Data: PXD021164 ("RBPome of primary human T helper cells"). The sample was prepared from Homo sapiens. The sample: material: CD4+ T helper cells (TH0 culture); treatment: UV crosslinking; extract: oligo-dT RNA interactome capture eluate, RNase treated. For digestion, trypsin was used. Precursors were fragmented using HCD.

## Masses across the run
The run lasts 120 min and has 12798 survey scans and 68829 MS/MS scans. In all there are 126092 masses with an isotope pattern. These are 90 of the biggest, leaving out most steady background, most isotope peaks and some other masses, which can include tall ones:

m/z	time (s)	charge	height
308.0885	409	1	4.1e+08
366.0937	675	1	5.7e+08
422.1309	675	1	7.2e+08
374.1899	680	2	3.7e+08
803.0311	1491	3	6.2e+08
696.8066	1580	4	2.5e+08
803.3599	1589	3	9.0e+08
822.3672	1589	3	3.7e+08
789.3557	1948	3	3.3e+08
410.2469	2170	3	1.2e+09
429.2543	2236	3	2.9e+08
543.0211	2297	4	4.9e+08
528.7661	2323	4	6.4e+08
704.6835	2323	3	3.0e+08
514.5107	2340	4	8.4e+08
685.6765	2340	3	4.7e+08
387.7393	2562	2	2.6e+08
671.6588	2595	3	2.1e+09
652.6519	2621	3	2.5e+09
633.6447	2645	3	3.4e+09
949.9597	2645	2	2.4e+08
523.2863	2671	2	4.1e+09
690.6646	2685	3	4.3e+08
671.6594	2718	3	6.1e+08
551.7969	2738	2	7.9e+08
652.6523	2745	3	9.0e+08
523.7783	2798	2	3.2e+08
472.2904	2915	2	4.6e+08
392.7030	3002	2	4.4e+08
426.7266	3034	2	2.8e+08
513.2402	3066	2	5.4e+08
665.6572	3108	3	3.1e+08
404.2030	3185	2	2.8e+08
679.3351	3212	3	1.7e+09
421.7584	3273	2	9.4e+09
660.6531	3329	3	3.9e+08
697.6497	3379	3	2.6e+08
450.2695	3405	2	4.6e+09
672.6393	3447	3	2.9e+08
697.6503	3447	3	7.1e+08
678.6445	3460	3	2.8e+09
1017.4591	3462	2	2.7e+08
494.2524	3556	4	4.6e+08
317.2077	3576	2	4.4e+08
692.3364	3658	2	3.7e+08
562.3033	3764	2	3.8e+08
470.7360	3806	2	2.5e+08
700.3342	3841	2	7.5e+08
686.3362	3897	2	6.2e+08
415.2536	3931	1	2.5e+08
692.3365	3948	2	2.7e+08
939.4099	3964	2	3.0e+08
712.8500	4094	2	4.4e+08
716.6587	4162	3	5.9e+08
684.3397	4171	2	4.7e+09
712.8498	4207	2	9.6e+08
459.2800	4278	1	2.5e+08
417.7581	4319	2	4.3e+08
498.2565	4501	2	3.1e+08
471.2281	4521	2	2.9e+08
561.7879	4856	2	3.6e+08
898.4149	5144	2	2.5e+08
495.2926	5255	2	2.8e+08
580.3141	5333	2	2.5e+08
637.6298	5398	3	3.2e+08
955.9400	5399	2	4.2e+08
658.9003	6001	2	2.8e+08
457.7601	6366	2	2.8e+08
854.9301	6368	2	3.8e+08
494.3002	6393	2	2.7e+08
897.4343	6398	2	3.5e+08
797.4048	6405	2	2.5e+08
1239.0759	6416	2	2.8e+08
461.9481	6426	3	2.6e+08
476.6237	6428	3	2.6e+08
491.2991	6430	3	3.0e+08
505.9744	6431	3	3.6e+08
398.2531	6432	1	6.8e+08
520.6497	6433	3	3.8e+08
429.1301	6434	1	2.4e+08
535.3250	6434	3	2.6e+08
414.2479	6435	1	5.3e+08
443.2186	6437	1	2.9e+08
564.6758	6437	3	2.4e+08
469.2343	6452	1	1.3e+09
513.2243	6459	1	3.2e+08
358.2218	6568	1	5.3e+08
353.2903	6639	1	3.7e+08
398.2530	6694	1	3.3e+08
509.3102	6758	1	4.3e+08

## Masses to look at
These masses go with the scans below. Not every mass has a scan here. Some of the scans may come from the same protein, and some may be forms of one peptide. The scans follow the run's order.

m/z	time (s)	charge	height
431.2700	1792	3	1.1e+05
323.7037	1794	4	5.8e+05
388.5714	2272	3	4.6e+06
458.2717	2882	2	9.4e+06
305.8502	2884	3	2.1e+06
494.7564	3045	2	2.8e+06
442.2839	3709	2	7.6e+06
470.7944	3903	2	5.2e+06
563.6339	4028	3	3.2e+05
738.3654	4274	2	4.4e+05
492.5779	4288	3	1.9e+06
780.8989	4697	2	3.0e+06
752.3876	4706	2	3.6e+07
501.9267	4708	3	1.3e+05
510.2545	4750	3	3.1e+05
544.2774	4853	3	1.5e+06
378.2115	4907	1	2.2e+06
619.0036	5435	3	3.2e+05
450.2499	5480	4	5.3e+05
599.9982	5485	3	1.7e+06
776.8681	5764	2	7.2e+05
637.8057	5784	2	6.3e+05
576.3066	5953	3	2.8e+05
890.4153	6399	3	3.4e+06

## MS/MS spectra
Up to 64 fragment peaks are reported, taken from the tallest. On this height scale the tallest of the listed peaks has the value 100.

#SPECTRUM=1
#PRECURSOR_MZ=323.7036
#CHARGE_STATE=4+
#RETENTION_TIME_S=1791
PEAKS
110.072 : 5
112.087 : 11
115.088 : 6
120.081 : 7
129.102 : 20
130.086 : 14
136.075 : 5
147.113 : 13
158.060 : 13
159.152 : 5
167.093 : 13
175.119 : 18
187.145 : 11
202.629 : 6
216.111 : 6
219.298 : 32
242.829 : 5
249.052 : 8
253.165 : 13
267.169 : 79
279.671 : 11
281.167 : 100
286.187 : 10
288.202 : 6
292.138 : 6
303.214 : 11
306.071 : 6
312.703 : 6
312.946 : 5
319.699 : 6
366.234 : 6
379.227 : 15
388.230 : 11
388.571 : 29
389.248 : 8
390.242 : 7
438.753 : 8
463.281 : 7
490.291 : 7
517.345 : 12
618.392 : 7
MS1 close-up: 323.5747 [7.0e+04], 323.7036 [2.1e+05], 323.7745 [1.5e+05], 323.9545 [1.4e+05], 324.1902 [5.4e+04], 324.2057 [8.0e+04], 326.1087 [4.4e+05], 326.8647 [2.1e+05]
Ion assignments: 147.113 y1 +K, 303.214 y2 +R, 517.345 y4 +TL, 618.392 y5 +T, 463.281 y7++ +H[+57.0215]I, 281.167 b4++, 388.230 b6++ +IT, 438.753 b7++ +T, 129.102 y1-H2O, 130.086 y1-NH3, 286.187 y2-NH3, 253.165 b2-NH3, 175.119 b3-H2O++, 379.227 b6-H2O++, 292.138 internal PH[+57.0215], 110.072 H immonium, 112.087 R-NH3 immonium
Proposed sequence: IRPH[+57.0215]ITTLRK, probability 85%

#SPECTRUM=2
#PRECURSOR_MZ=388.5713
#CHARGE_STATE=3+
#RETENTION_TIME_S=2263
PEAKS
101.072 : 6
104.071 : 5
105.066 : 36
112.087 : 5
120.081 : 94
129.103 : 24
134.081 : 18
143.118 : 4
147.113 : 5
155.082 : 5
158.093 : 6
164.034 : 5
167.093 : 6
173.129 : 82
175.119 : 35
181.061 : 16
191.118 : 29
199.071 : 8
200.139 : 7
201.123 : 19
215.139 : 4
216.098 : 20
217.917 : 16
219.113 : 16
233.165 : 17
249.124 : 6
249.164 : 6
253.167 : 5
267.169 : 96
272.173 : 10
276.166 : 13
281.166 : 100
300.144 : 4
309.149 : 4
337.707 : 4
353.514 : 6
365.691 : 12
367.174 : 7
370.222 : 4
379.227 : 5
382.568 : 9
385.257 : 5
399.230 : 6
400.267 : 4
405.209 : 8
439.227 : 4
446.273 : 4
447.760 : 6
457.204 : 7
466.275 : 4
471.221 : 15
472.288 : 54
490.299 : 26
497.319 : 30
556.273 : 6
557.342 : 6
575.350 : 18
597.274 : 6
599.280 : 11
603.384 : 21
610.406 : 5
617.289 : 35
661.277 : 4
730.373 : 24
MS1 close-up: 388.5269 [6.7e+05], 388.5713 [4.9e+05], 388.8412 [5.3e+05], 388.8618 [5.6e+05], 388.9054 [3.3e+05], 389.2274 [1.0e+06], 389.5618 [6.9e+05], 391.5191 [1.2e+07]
Relative to scan 1, the neutral mass is about 128.09 Da lighter. Recurring here: scan 1's b4++. Shifted by that mass, divided by the ion's charge: scan 1's y2 to 175.119 (y1 here), y5 to 490.299 (y4 here), y7++ to 399.230 (y6++ here).
Ion assignments: 175.119 y1 +R, 490.299 y4 +TTL, 603.384 y5 +I, 399.230 y6++ +H[+57.0215], 447.760 y7++ +P, 281.166 b4++, 337.707 b5++ +I, 158.093 y1-NH3, 472.288 y4-H2O, 253.167 b2-NH3, 379.227 b6-H2O++, 382.568 parent-H2O+++, 112.087 R-NH3 immonium
Proposed sequence: IRPH[+57.0215]ITTLR, probability 90%

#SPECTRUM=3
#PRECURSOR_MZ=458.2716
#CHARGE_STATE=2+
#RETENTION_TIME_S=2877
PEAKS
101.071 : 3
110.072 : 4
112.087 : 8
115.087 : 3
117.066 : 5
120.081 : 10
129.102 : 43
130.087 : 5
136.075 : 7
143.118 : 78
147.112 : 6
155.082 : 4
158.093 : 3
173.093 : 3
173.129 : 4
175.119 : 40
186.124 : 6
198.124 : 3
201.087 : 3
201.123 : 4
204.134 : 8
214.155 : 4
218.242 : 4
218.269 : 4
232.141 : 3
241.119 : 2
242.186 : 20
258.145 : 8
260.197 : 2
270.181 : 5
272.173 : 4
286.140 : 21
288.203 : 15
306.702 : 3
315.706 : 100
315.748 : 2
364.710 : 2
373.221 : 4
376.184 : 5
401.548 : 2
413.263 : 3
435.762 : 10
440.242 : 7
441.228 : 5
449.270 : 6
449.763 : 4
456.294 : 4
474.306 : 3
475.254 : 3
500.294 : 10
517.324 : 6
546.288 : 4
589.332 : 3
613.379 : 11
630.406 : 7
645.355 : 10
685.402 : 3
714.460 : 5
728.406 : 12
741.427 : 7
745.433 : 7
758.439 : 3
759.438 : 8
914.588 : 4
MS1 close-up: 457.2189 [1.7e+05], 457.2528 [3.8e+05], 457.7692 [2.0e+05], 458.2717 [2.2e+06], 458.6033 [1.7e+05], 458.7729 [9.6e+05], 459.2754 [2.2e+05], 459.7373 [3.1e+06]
Ion assignments: 175.119 y1 +R, 517.324 y4 +SRV, 630.406 y5 +L, 315.706 y5++, 745.433 y6 +D, 373.221 y6++, 286.140 b3 +GLD, 741.427 b7, 158.093 y1-NH3, 413.263 y3-NH3, 500.294 y4-NH3, 613.379 y5-NH3, 306.702 y5-H2O++, 728.406 y6-NH3, 364.710 y6-NH3++, 143.118 a2, 258.145 a3, 449.270 parent-H2O++, 449.763 parent-NH3++, 173.129 internal LS-CO, 201.123 internal LS, 456.294 internal LSRV, 112.087 R-NH3 immonium
Proposed sequence: GLDLSRVR, probability 95%

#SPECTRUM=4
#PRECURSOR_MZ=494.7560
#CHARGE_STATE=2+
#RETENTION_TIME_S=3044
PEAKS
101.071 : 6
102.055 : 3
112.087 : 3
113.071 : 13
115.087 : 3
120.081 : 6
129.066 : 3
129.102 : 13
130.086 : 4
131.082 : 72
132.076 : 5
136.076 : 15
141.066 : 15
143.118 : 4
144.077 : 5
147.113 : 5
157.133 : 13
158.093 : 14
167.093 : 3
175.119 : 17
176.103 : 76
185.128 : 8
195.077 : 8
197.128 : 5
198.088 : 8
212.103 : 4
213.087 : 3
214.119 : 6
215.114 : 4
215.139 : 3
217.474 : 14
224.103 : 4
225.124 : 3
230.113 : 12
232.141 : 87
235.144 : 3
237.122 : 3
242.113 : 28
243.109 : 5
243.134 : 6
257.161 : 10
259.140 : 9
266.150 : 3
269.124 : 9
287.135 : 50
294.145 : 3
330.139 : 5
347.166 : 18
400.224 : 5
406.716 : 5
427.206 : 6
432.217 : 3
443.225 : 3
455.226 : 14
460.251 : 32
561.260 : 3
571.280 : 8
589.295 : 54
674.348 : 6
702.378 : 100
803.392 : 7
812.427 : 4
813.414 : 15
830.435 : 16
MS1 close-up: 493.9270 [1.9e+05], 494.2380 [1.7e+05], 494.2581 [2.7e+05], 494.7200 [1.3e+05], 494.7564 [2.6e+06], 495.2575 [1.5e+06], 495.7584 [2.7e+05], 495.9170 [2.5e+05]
Ion assignments: 175.119 y1 +R, 460.251 y3 +VE[+57.0215], 589.295 y4 +E, 702.378 y5 +L, 830.435 y6 +Q, 287.135 b3 +TGQ, 158.093 y1-NH3, 443.225 y3-NH3, 571.280 y4-H2O, 812.427 y6-H2O, 813.414 y6-NH3, 406.716 y6-H2O++, 141.066 b2-H2O, 269.124 b3-H2O, 131.082 a2, 259.140 a3, 215.139 internal LE-CO, 225.124 internal LE-H2O, 243.134 internal LE, 101.071 Q immonium, 102.055 E immonium, 112.087 R-NH3 immonium
Proposed sequence: TGQLEVE[+57.0215]R, probability 60%

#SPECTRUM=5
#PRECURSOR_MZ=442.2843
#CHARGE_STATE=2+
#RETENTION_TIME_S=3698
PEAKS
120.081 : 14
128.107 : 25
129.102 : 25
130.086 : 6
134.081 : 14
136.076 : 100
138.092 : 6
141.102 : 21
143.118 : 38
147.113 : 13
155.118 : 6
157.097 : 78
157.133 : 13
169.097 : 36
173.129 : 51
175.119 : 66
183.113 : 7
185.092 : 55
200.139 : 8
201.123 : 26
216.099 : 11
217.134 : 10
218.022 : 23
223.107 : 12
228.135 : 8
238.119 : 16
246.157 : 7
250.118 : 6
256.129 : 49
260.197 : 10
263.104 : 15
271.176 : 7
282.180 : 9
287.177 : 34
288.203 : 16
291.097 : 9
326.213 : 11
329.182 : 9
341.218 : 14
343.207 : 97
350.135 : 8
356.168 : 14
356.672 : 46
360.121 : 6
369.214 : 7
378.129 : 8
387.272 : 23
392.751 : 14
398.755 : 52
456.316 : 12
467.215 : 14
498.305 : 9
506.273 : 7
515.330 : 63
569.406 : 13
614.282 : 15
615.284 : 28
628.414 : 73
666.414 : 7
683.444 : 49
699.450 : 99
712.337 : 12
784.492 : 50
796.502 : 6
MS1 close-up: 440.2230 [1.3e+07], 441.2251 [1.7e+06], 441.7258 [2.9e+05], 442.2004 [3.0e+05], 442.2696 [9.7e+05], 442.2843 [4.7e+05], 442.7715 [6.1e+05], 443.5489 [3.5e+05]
Ion assignments: 147.113 y1 +K, 260.197 y2 +L, 456.316 y4 +PV, 569.406 y5 +I, 683.444 y6 +N, 201.123 b2 +TV, 129.102 y1-H2O, 130.086 y1-NH3, 666.414 y6-NH3, 183.113 b2-H2O, 173.129 a2
Proposed sequence: TVNIPVLK, probability 85%
Likely interfering peptide: SPALQVLR/2 at m/z 442.27, with 175.119 y1, 185.092 b2, 256.129 b3, 288.203 y2, 369.214 b4, 387.272 y3, 515.330 y4, 628.414 y5, 699.450 y6, 796.502 y7

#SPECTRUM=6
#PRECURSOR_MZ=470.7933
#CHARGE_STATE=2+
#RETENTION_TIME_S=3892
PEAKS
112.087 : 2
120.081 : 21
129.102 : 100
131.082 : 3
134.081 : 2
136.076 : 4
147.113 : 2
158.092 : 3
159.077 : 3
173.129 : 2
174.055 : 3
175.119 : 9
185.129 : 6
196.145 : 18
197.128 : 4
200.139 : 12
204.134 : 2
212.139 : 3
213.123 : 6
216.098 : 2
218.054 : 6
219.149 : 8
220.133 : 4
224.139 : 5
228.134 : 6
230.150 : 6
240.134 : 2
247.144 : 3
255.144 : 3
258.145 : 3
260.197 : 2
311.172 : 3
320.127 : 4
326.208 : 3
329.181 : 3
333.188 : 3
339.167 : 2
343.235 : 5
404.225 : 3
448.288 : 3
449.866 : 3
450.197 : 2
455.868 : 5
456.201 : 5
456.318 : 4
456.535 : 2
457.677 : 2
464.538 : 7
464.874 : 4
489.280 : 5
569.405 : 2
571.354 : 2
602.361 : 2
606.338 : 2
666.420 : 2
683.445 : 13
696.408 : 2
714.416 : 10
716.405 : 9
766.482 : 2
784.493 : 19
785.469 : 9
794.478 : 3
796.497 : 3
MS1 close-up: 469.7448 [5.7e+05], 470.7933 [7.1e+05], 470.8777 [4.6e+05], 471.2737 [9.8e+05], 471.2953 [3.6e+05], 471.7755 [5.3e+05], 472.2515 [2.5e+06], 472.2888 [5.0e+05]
Ion assignments: 147.113 y1 +K, 260.197 y2 +L, 456.318 y4 +PV, 569.405 y5 +I, 683.445 y6 +N, 159.077 b1 +[+57.0215]-T, 258.145 b2 +V, 794.478 b7, 129.102 y1-H2O, 666.420 y6-NH3, 240.134 b2-H2O, 131.082 a1, 230.150 a2, 766.482 a7
Proposed sequence: [+57.0215]-TVNIPVLK, probability 40%

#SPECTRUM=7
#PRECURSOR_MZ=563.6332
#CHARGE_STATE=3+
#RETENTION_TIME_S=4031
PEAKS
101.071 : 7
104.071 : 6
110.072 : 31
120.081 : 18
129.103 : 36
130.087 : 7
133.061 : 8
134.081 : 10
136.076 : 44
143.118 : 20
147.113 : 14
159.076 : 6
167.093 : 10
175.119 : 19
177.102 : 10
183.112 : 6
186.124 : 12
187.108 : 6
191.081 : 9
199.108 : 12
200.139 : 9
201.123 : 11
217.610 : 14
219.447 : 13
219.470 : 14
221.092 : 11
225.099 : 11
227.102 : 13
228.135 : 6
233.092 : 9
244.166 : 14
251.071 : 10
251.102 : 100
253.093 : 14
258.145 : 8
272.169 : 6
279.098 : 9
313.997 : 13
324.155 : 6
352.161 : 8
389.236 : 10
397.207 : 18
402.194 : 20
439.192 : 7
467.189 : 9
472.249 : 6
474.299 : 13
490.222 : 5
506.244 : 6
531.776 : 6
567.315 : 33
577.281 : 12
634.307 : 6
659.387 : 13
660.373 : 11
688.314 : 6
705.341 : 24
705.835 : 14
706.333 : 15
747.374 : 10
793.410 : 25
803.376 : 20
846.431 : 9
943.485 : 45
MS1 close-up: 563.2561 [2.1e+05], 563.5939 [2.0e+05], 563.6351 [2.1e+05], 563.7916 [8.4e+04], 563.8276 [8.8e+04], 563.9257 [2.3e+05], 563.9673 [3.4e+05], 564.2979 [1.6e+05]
Ion assignments: 147.113 y1 +K, 506.244 y4 +TEE, 577.281 y5 +A, 706.333 y6 +E, 803.376 y7 +P, 402.194 y7++, 186.124 b1 +[+57.0215]-K, 659.387 b6, 129.103 y1-H2O, 130.087 y1-NH3, 258.145 y2-H2O, 688.314 y6-H2O, 120.081 F immonium
Proposed sequence: [+57.0215]-KIFVGGLNPEATEEK, probability 60% / K[+57.0215]IFVGGLNPEATEEK, probability 10%

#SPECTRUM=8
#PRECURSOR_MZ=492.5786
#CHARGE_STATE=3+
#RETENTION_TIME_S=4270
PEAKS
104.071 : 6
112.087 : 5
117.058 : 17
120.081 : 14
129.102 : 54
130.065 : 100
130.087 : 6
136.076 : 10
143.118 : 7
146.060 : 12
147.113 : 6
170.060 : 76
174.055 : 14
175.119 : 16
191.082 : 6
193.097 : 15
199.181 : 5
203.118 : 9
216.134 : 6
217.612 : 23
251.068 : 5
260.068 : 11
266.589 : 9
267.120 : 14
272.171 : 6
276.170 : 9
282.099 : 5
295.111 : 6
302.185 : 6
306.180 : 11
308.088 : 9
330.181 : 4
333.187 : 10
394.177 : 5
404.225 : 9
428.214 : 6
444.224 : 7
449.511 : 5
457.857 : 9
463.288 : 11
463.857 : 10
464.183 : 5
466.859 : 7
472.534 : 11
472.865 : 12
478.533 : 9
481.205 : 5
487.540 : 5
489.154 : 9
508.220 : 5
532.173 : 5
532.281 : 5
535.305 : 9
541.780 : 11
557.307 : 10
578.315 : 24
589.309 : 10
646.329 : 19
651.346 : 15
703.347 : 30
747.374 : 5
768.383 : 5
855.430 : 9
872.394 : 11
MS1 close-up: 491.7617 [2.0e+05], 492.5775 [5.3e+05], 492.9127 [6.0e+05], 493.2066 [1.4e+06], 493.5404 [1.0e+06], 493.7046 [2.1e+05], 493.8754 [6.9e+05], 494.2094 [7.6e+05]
Ion assignments: 147.113 y1 +K, 463.288 y4 +TSK, 578.315 y5 +D, 768.383 y6 +W[+3.9949], 855.430 y7 +S, 428.214 y7++, 541.780 y10++ +GGL, 295.111 b2 +M[+15.9949]F, 394.177 b3 +V, 508.220 b5 +GG, 129.102 y1-H2O, 130.087 y1-NH3, 330.181 b3-CH4SO, 444.224 b5-CH4SO, 557.307 b6-CH4SO, 267.120 a2, 120.081 F immonium
Proposed sequence: M[+15.9949]FVGGLSW[+3.9949]DTSKK, probability 75%

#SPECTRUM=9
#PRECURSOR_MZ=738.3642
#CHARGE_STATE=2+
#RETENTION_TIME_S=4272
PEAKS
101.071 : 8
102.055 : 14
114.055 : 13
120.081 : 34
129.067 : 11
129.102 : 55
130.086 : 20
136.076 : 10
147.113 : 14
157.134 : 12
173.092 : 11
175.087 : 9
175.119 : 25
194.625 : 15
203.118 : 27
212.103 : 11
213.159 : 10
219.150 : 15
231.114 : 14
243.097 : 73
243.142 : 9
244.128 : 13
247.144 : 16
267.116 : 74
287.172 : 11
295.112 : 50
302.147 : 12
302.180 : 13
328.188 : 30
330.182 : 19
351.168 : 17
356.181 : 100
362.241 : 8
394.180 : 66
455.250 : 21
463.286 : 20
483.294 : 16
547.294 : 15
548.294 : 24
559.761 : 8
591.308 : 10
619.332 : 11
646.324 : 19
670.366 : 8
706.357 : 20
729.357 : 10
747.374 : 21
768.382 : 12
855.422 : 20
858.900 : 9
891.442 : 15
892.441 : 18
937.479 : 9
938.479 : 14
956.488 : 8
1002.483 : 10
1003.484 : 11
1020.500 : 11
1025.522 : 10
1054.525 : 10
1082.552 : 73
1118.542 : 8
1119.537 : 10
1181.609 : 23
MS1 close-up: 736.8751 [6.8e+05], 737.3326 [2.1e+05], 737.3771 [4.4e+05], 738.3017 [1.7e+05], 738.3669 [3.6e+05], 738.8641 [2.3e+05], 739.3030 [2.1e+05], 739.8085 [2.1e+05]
Ion assignments: 147.113 y1 +K, 362.241 y3 +SK, 463.286 y4 +T, 768.382 y6 +W[+3.9949]D, 855.422 y7 +S, 1025.522 y9 +GL, 1082.552 y10 +G, 1181.609 y11 +V, 591.308 y11++, 295.112 b2 +M[+15.9949]F, 394.180 b3 +V, 129.102 y1-H2O, 130.086 y1-NH3, 231.114 b2-CH4SO, 330.182 b3-CH4SO, 267.116 a2, 729.357 parent-H2O++, 120.081 F immonium
Proposed sequence: M[+15.9949]FVGGLSW[+3.9949]DTSKK, probability 90%

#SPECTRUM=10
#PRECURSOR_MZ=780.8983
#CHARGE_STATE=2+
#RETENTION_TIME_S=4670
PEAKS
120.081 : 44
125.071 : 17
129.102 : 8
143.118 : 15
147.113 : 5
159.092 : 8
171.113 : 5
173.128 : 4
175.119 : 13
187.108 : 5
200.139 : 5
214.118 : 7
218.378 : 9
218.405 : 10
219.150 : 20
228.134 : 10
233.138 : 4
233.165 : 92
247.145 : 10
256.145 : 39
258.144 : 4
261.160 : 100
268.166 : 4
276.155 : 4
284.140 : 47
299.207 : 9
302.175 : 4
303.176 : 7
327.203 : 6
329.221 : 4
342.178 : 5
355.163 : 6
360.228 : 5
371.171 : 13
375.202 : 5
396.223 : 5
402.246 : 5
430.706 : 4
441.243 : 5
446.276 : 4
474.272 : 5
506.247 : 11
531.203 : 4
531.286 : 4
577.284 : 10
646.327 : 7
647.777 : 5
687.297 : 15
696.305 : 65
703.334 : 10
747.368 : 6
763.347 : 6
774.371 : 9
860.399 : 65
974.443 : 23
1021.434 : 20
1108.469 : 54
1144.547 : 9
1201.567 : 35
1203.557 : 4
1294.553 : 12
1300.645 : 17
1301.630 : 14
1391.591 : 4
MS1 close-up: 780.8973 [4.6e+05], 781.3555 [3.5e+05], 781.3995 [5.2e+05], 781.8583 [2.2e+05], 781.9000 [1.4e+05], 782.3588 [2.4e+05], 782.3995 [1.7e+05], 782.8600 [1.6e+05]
Ion assignments: 147.113 y1 +K, 276.155 y2 +E, 506.247 y4 +TE, 577.284 y5 +A, 763.347 y6 +E[+57.0215], 860.399 y7 +P, 430.706 y7++, 974.443 y8 +N, 1144.547 y10 +GL, 1201.567 y11 +G, 1300.645 y12 +V, 261.160 b2 +IF, 360.228 b3 +V, 474.272 b5 +GG, 129.102 y1-H2O, 258.144 y2-H2O, 233.165 a2, 446.276 a5, 143.118 internal GL-CO, 171.113 internal GL, 200.139 internal LN-CO, 214.118 internal VGG, 219.150 internal FV-CO, 228.134 internal LN, 247.145 internal FV, 327.203 internal VGGL, 342.178 internal GGLN, 355.163 internal PE[+57.0215]A, 120.081 F immonium
Proposed sequence: IFVGGLNPE[+57.0215]ATEEK, probability 90%

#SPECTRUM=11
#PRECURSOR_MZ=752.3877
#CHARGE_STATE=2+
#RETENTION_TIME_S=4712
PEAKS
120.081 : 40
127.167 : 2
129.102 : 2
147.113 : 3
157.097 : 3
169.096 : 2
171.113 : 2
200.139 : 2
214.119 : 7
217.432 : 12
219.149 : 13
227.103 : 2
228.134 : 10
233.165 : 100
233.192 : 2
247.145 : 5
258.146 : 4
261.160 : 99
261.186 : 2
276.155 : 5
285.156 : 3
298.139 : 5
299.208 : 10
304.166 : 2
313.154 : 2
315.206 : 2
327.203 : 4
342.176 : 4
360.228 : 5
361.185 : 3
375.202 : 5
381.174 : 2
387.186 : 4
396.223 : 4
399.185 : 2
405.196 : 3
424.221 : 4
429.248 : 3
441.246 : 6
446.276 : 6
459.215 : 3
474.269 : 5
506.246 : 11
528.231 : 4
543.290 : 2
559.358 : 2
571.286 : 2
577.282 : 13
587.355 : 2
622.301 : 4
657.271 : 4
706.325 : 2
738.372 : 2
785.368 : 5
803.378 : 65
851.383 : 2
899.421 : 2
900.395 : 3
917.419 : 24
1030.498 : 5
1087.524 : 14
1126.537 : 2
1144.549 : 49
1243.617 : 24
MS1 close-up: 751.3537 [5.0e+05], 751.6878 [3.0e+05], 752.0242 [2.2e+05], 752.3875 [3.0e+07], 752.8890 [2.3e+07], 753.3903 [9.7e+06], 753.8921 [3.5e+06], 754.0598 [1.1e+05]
Against scan 10, this peptide measures about 57.02 Da lighter. The peaks in common include that scan's b2, b3, b5, y1, y2, y4 and y5. Shifted by that mass: scan 10's y6 to 706.325, y7 to 803.378, y8 to 917.419, y10 to 1087.524, y11 to 1144.549.
Ion assignments: 147.113 y1 +K, 276.155 y2 +E, 405.196 y3 +E, 506.246 y4 +T, 577.282 y5 +A, 706.325 y6 +E, 803.378 y7 +P, 917.419 y8 +N, 459.215 y8++, 1030.498 y9 +L, 1087.524 y10 +G, 1144.549 y11 +G, 1243.617 y12 +V, 261.160 b2 +IF, 360.228 b3 +V, 474.269 b5 +GG, 587.355 b6 +L, 129.102 y1-H2O, 258.146 y2-H2O, 387.186 y3-H2O, 785.368 y7-H2O, 900.395 y8-NH3, 1126.537 y11-H2O, 233.165 a2, 446.276 a5, 559.358 a6, 157.097 internal VG, 171.113 internal GL, 200.139 internal LN-CO, 214.119 internal VGG, 219.149 internal FV-CO, 227.103 internal PE, 228.134 internal LN, 247.145 internal FV, 285.156 internal GLN, 298.139 internal PEA, 304.166 internal FVG, 327.203 internal VGGL, 342.176 internal GGLN, 361.185 internal FVGG, 399.185 internal PEAT, 528.231 internal PEATE, 657.271 internal PEATEE, 120.081 F immonium
Proposed sequence: IFVGGLNPEATEEK, probability 99%

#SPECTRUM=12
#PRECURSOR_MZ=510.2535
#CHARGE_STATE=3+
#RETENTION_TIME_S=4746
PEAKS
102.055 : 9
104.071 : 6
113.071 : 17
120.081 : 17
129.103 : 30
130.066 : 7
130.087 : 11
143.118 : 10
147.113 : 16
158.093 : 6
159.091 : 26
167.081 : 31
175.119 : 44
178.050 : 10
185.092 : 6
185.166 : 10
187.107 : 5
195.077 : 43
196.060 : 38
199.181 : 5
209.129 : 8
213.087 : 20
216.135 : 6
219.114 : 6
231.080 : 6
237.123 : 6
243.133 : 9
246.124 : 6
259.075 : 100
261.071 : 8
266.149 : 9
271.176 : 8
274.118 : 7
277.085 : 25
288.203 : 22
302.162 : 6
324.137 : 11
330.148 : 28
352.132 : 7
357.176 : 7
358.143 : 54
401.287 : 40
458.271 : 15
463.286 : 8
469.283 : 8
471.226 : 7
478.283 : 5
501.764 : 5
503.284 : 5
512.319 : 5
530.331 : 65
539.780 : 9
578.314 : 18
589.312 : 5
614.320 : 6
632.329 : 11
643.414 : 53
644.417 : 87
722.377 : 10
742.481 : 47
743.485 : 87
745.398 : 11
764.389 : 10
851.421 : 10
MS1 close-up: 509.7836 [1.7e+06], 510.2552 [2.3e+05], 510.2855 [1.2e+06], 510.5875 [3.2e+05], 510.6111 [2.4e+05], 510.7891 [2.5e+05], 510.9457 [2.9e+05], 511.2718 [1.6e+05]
Ion assignments: 147.113 y1 +K, 463.286 y4 +TSK, 578.314 y5 +D, 764.389 y6 +W, 851.421 y7 +S, 539.780 y10++ +GGL, 589.312 y11++ +V, 352.132 b2 +[+57.0215]-M[+15.9949]F, 129.103 y1-H2O, 130.087 y1-NH3, 324.137 a2, 120.081 F immonium, 159.091 W immonium
Proposed sequence: [+57.0215]-M[+15.9949]FVGGLSWDTSKK, probability 40%

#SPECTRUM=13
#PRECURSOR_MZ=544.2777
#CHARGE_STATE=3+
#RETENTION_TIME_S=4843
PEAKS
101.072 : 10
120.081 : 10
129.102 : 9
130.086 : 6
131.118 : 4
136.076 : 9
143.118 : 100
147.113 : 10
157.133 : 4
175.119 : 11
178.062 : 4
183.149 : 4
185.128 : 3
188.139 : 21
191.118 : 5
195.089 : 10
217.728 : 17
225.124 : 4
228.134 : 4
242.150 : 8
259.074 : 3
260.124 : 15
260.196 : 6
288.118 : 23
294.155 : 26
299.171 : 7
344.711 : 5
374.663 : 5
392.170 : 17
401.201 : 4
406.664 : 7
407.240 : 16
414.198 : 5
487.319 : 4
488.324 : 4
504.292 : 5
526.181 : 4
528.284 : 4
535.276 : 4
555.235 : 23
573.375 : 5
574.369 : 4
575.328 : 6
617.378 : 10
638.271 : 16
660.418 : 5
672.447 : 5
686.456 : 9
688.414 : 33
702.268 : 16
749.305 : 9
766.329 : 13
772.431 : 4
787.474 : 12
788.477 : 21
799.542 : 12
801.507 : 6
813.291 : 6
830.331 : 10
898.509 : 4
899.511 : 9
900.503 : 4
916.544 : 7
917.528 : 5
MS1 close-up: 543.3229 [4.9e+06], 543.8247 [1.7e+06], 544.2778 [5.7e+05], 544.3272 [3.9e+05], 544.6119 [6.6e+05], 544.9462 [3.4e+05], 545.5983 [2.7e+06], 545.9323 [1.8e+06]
Ion assignments: 175.119 y1 +R, 392.170 y3 +GC[+57.0215], 555.235 y4 +Y, 702.268 y5 +M[+15.9949], 830.331 y6 +Q, 195.089 b2 +GH, 294.155 b3 +V, 407.240 b4 +L, 504.292 b5 +P, 617.378 b6 +L, 688.414 b7 +A, 344.711 b7++, 801.507 b8 +L, 638.271 y5-CH4SO, 766.329 y6-CH4SO, 660.418 a7, 101.072 Q immonium, 136.076 Y immonium
Proposed sequence: GHVLPLALQM[+15.9949]YGC[+57.0215]R, probability 99%

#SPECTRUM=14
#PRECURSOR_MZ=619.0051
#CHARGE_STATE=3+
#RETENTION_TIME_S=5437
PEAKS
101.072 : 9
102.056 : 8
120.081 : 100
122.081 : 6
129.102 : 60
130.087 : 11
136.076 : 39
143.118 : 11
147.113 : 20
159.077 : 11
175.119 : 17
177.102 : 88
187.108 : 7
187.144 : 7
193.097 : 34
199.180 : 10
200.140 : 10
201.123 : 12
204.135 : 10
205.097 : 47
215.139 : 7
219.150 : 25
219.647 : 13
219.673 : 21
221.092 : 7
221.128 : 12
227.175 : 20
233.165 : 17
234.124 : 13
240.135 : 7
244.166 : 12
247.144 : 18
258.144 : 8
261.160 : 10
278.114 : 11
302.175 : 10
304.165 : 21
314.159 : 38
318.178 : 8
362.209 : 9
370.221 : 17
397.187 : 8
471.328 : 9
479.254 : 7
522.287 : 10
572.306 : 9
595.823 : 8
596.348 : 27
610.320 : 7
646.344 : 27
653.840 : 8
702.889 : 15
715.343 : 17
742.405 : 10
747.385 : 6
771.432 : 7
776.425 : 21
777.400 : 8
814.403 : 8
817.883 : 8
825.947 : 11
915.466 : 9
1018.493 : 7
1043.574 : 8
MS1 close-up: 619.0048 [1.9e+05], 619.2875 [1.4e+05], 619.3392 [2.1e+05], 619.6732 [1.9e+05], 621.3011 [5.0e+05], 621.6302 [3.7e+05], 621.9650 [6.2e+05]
Ion assignments: 147.113 y1 +K, 471.328 y4 +PVK, 915.466 y7 +E[+57.0215]EE, 1043.574 y8 +K, 522.287 y8++, 595.823 y9++ +F, 646.344 y10++ +T, 702.889 y11++ +I, 776.425 y12++ +F, 825.947 y13++ +V, 205.097 b2 +GF, 304.165 b3 +V, 129.102 y1-H2O, 130.087 y1-NH3, 177.102 a2, 362.209 internal FIT, 102.056 E immonium, 120.081 F immonium
Proposed sequence: GFVFITFKE[+57.0215]EEPVKK, probability 25% / GFVFITFKEE[+57.0215]EPVKK, probability 25% / GFVFITFKEEE[+57.0215]PVKK, probability 20%

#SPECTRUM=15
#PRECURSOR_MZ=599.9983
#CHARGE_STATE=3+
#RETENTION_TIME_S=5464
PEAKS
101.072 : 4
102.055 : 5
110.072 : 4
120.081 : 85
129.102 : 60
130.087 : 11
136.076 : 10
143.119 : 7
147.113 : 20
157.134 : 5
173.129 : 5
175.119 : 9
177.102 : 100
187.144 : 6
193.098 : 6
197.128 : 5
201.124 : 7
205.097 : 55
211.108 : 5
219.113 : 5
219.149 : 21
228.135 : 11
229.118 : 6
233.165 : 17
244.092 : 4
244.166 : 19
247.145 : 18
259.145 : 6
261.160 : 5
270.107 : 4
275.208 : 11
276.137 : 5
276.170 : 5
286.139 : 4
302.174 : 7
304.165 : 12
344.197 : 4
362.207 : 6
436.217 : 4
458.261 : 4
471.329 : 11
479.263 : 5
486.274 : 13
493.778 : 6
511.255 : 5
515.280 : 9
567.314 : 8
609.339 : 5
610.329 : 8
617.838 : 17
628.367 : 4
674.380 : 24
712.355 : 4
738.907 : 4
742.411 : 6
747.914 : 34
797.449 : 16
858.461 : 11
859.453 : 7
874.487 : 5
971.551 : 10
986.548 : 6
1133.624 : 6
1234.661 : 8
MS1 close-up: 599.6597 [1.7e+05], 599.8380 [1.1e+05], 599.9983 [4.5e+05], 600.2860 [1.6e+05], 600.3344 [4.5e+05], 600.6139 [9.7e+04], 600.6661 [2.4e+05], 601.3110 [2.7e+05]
Ion assignments: 147.113 y1 +K, 275.208 y2 +K, 471.329 y4 +PV, 858.461 y7 +EEE, 986.548 y8 +K, 493.778 y8++, 1133.624 y9 +F, 567.314 y9++, 1234.661 y10 +T, 617.838 y10++, 674.380 y11++ +I, 747.914 y12++ +F, 797.449 y13++ +V, 205.097 b2 +GF, 304.165 b3 +V, 129.102 y1-H2O, 130.087 y1-NH3, 738.907 y12-H2O++, 177.102 a2, 276.170 a3, 197.128 internal PV, 219.149 internal FV-CO, 233.165 internal FI-CO, 247.145 internal FV, 261.160 internal FI, 344.197 internal FIT-H2O, 362.207 internal FIT, 102.055 E immonium, 120.081 F immonium
Proposed sequence: GFVFITFKEEEPVKK, probability 99%

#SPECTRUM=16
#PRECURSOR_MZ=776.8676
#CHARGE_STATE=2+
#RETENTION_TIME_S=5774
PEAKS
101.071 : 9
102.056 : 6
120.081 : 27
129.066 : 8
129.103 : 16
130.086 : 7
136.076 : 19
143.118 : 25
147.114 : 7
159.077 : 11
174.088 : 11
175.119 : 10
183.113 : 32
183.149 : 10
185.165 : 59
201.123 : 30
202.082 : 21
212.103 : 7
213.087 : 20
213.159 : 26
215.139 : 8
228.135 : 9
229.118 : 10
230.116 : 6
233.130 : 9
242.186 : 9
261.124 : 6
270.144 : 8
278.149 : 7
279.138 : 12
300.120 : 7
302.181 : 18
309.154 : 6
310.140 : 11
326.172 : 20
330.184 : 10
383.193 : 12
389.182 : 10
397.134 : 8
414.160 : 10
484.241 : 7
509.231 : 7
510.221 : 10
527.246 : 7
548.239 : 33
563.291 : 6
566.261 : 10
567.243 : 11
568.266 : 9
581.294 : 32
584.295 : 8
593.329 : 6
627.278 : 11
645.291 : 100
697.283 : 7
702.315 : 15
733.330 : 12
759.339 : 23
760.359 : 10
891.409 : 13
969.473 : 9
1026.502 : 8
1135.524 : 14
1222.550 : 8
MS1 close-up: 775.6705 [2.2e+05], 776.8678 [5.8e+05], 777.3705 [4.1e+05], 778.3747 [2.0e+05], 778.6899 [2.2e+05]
Ion assignments: 279.138 y2 +M[+15.9949]L, 548.239 y5 +PN[+0.9840]G, 645.291 y6 +P, 702.315 y7 +G, 759.339 y8 +G, 969.473 y10 +PI, 1026.502 y11 +G, 202.082 b2 +NS, 414.160 b4 +PD, 527.246 b5 +L, 215.139 y2-CH4SO, 484.241 y5-CH4SO, 581.294 y6-CH4SO, 397.134 b4-NH3, 509.231 b5-H2O, 510.221 b5-NH3, 566.261 b6-H2O, 567.243 b6-NH3, 174.088 a2, 212.103 internal GGP, 228.135 internal IGG, 300.120 internal SPD, 309.154 internal GGPP, 310.140 internal PPN[+0.9840], 326.172 internal PDL, 383.193 internal PDLG, 593.329 internal PDLGPI
Proposed sequence: NSPDLGPIGGPPN[+0.9840]GM[+15.9949]L, probability 95%

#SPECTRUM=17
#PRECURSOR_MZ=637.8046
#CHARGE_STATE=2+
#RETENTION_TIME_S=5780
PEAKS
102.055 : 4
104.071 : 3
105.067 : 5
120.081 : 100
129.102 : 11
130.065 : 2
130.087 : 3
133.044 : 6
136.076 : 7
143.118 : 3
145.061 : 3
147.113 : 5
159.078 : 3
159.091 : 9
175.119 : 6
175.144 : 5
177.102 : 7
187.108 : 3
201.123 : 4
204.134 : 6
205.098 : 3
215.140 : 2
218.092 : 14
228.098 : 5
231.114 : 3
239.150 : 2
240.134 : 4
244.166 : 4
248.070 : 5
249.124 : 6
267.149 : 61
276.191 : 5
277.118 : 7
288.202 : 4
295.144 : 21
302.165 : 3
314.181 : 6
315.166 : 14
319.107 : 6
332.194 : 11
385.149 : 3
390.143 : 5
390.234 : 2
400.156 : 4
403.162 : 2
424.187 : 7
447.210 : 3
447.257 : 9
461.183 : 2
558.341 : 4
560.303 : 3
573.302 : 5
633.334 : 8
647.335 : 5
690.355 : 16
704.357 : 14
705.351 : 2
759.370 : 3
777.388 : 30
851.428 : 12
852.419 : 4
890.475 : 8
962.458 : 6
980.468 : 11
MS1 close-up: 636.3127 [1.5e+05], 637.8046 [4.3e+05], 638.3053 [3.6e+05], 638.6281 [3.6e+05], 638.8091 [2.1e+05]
Ion assignments: none made
Proposed sequence: unknown

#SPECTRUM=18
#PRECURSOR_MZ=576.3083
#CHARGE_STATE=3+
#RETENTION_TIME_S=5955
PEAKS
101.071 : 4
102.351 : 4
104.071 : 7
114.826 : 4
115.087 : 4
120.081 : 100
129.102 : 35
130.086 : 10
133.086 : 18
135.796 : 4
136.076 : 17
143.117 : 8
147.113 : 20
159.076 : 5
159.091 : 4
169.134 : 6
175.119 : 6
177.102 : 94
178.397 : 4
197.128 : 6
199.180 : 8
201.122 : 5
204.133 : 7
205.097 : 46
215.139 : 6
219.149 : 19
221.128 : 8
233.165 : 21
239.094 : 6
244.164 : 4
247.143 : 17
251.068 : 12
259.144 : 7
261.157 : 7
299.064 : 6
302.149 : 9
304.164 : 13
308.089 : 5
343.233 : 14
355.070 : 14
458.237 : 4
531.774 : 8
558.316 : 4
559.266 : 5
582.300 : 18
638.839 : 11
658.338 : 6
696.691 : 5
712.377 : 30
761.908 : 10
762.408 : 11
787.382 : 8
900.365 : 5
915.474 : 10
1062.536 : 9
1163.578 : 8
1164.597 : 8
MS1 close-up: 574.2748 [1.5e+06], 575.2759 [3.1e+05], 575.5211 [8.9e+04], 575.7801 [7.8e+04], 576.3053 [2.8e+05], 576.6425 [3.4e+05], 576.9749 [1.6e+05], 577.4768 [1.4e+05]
Ion assignments: 147.113 y1 +K, 343.233 y3 +PV, 658.338 y5 +E[+57.0215]E, 787.382 y6 +E, 915.474 y7 +K, 458.237 y7++, 1062.536 y8 +F, 531.774 y8++, 1163.578 y9 +T, 582.300 y9++, 638.839 y10++ +I, 712.377 y11++ +F, 761.908 y12++ +V, 205.097 b2 +GF, 304.164 b3 +V, 129.102 y1-H2O, 130.086 y1-NH3, 177.102 a2, 169.134 internal PV-CO, 197.128 internal PV, 215.139 internal IT, 219.149 internal FV-CO, 233.165 internal FI-CO, 247.143 internal FV, 261.157 internal FI, 120.081 F immonium, 762.408 y12++ 13C
Proposed sequence: GFVFITFKEE[+57.0215]EPVK, probability 35% / GFVFITFKEEE[+57.0215]PVK, probability 35%

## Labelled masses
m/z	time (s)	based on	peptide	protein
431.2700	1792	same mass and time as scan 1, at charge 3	IRPH[+57.0215]ITTLRK	PUM2
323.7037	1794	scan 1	IRPH[+57.0215]ITTLRK	PUM2
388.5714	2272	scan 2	IRPH[+57.0215]ITTLR	PUM2
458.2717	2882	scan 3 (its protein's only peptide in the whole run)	GLDLSRVR	DIP2C (rests on one peptide)
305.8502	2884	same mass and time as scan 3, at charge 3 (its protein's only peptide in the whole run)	GLDLSRVR	DIP2C (rests on one peptide)
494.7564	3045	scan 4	TGQLEVE[+57.0215]R (uncertain)	-
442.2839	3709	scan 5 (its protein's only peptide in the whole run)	TVNIPVLK	TRMT5 (rests on one peptide)
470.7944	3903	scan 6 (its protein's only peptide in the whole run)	[+57.0215]-TVNIPVLK (only a guess)	TRMT5, if the peptide is right (rests on one peptide)
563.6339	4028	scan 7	[+57.0215]-KIFVGGLNPEATEEK (uncertain)	a variant or close relative of HNRNPAB, if the peptide is right
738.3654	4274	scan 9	M[+15.9949]FVGGLSW[+3.9949]DTSKK	HNRNPAB
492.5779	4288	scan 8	M[+15.9949]FVGGLSW[+3.9949]DTSKK (uncertain)	HNRNPAB, if the peptide is right
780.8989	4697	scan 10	IFVGGLNPE[+57.0215]ATEEK	a variant or close relative of HNRNPAB
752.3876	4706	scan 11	IFVGGLNPEATEEK	a variant or close relative of HNRNPAB
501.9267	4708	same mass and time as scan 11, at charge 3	IFVGGLNPEATEEK	a variant or close relative of HNRNPAB
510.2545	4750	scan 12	[+57.0215]-M[+15.9949]FVGGLSWDTSKK (only a guess)	HNRNPAB, if the peptide is right
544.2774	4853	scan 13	GHVLPLALQM[+15.9949]YGC[+57.0215]R	PUM2
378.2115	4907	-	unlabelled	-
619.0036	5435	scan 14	GFVFITFKE[+57.0215]EEPVKK (only a guess)	HNRNPAB, if the peptide is right
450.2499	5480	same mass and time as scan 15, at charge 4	GFVFITFKEEEPVKK	HNRNPAB
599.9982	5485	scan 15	GFVFITFKEEEPVKK	HNRNPAB
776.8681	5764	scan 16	NSPDLGPIGGPPN[+0.9840]GM[+15.9949]L	PUM2
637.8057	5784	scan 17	unlabelled	-
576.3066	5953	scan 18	GFVFITFKEE[+57.0215]EPVK (only a guess)	HNRNPAB, if the peptide is right
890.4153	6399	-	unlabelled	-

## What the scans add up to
- Scans 1, 2, 13 and 16: 4 peptides of Pumilio homolog 2 (PUM2, Q8TB72). These scans cover residues 801-814, 1024-1033 and 1051-1066 of its 1066 residues.
- Scans 9, 10, 11 and 15: 3 peptides of Heterogeneous nuclear ribonucleoprotein A/B (HNRNPAB, Q99729) or of its close relatives. Scans 7, 8, 12, 14 and 18 may belong here too.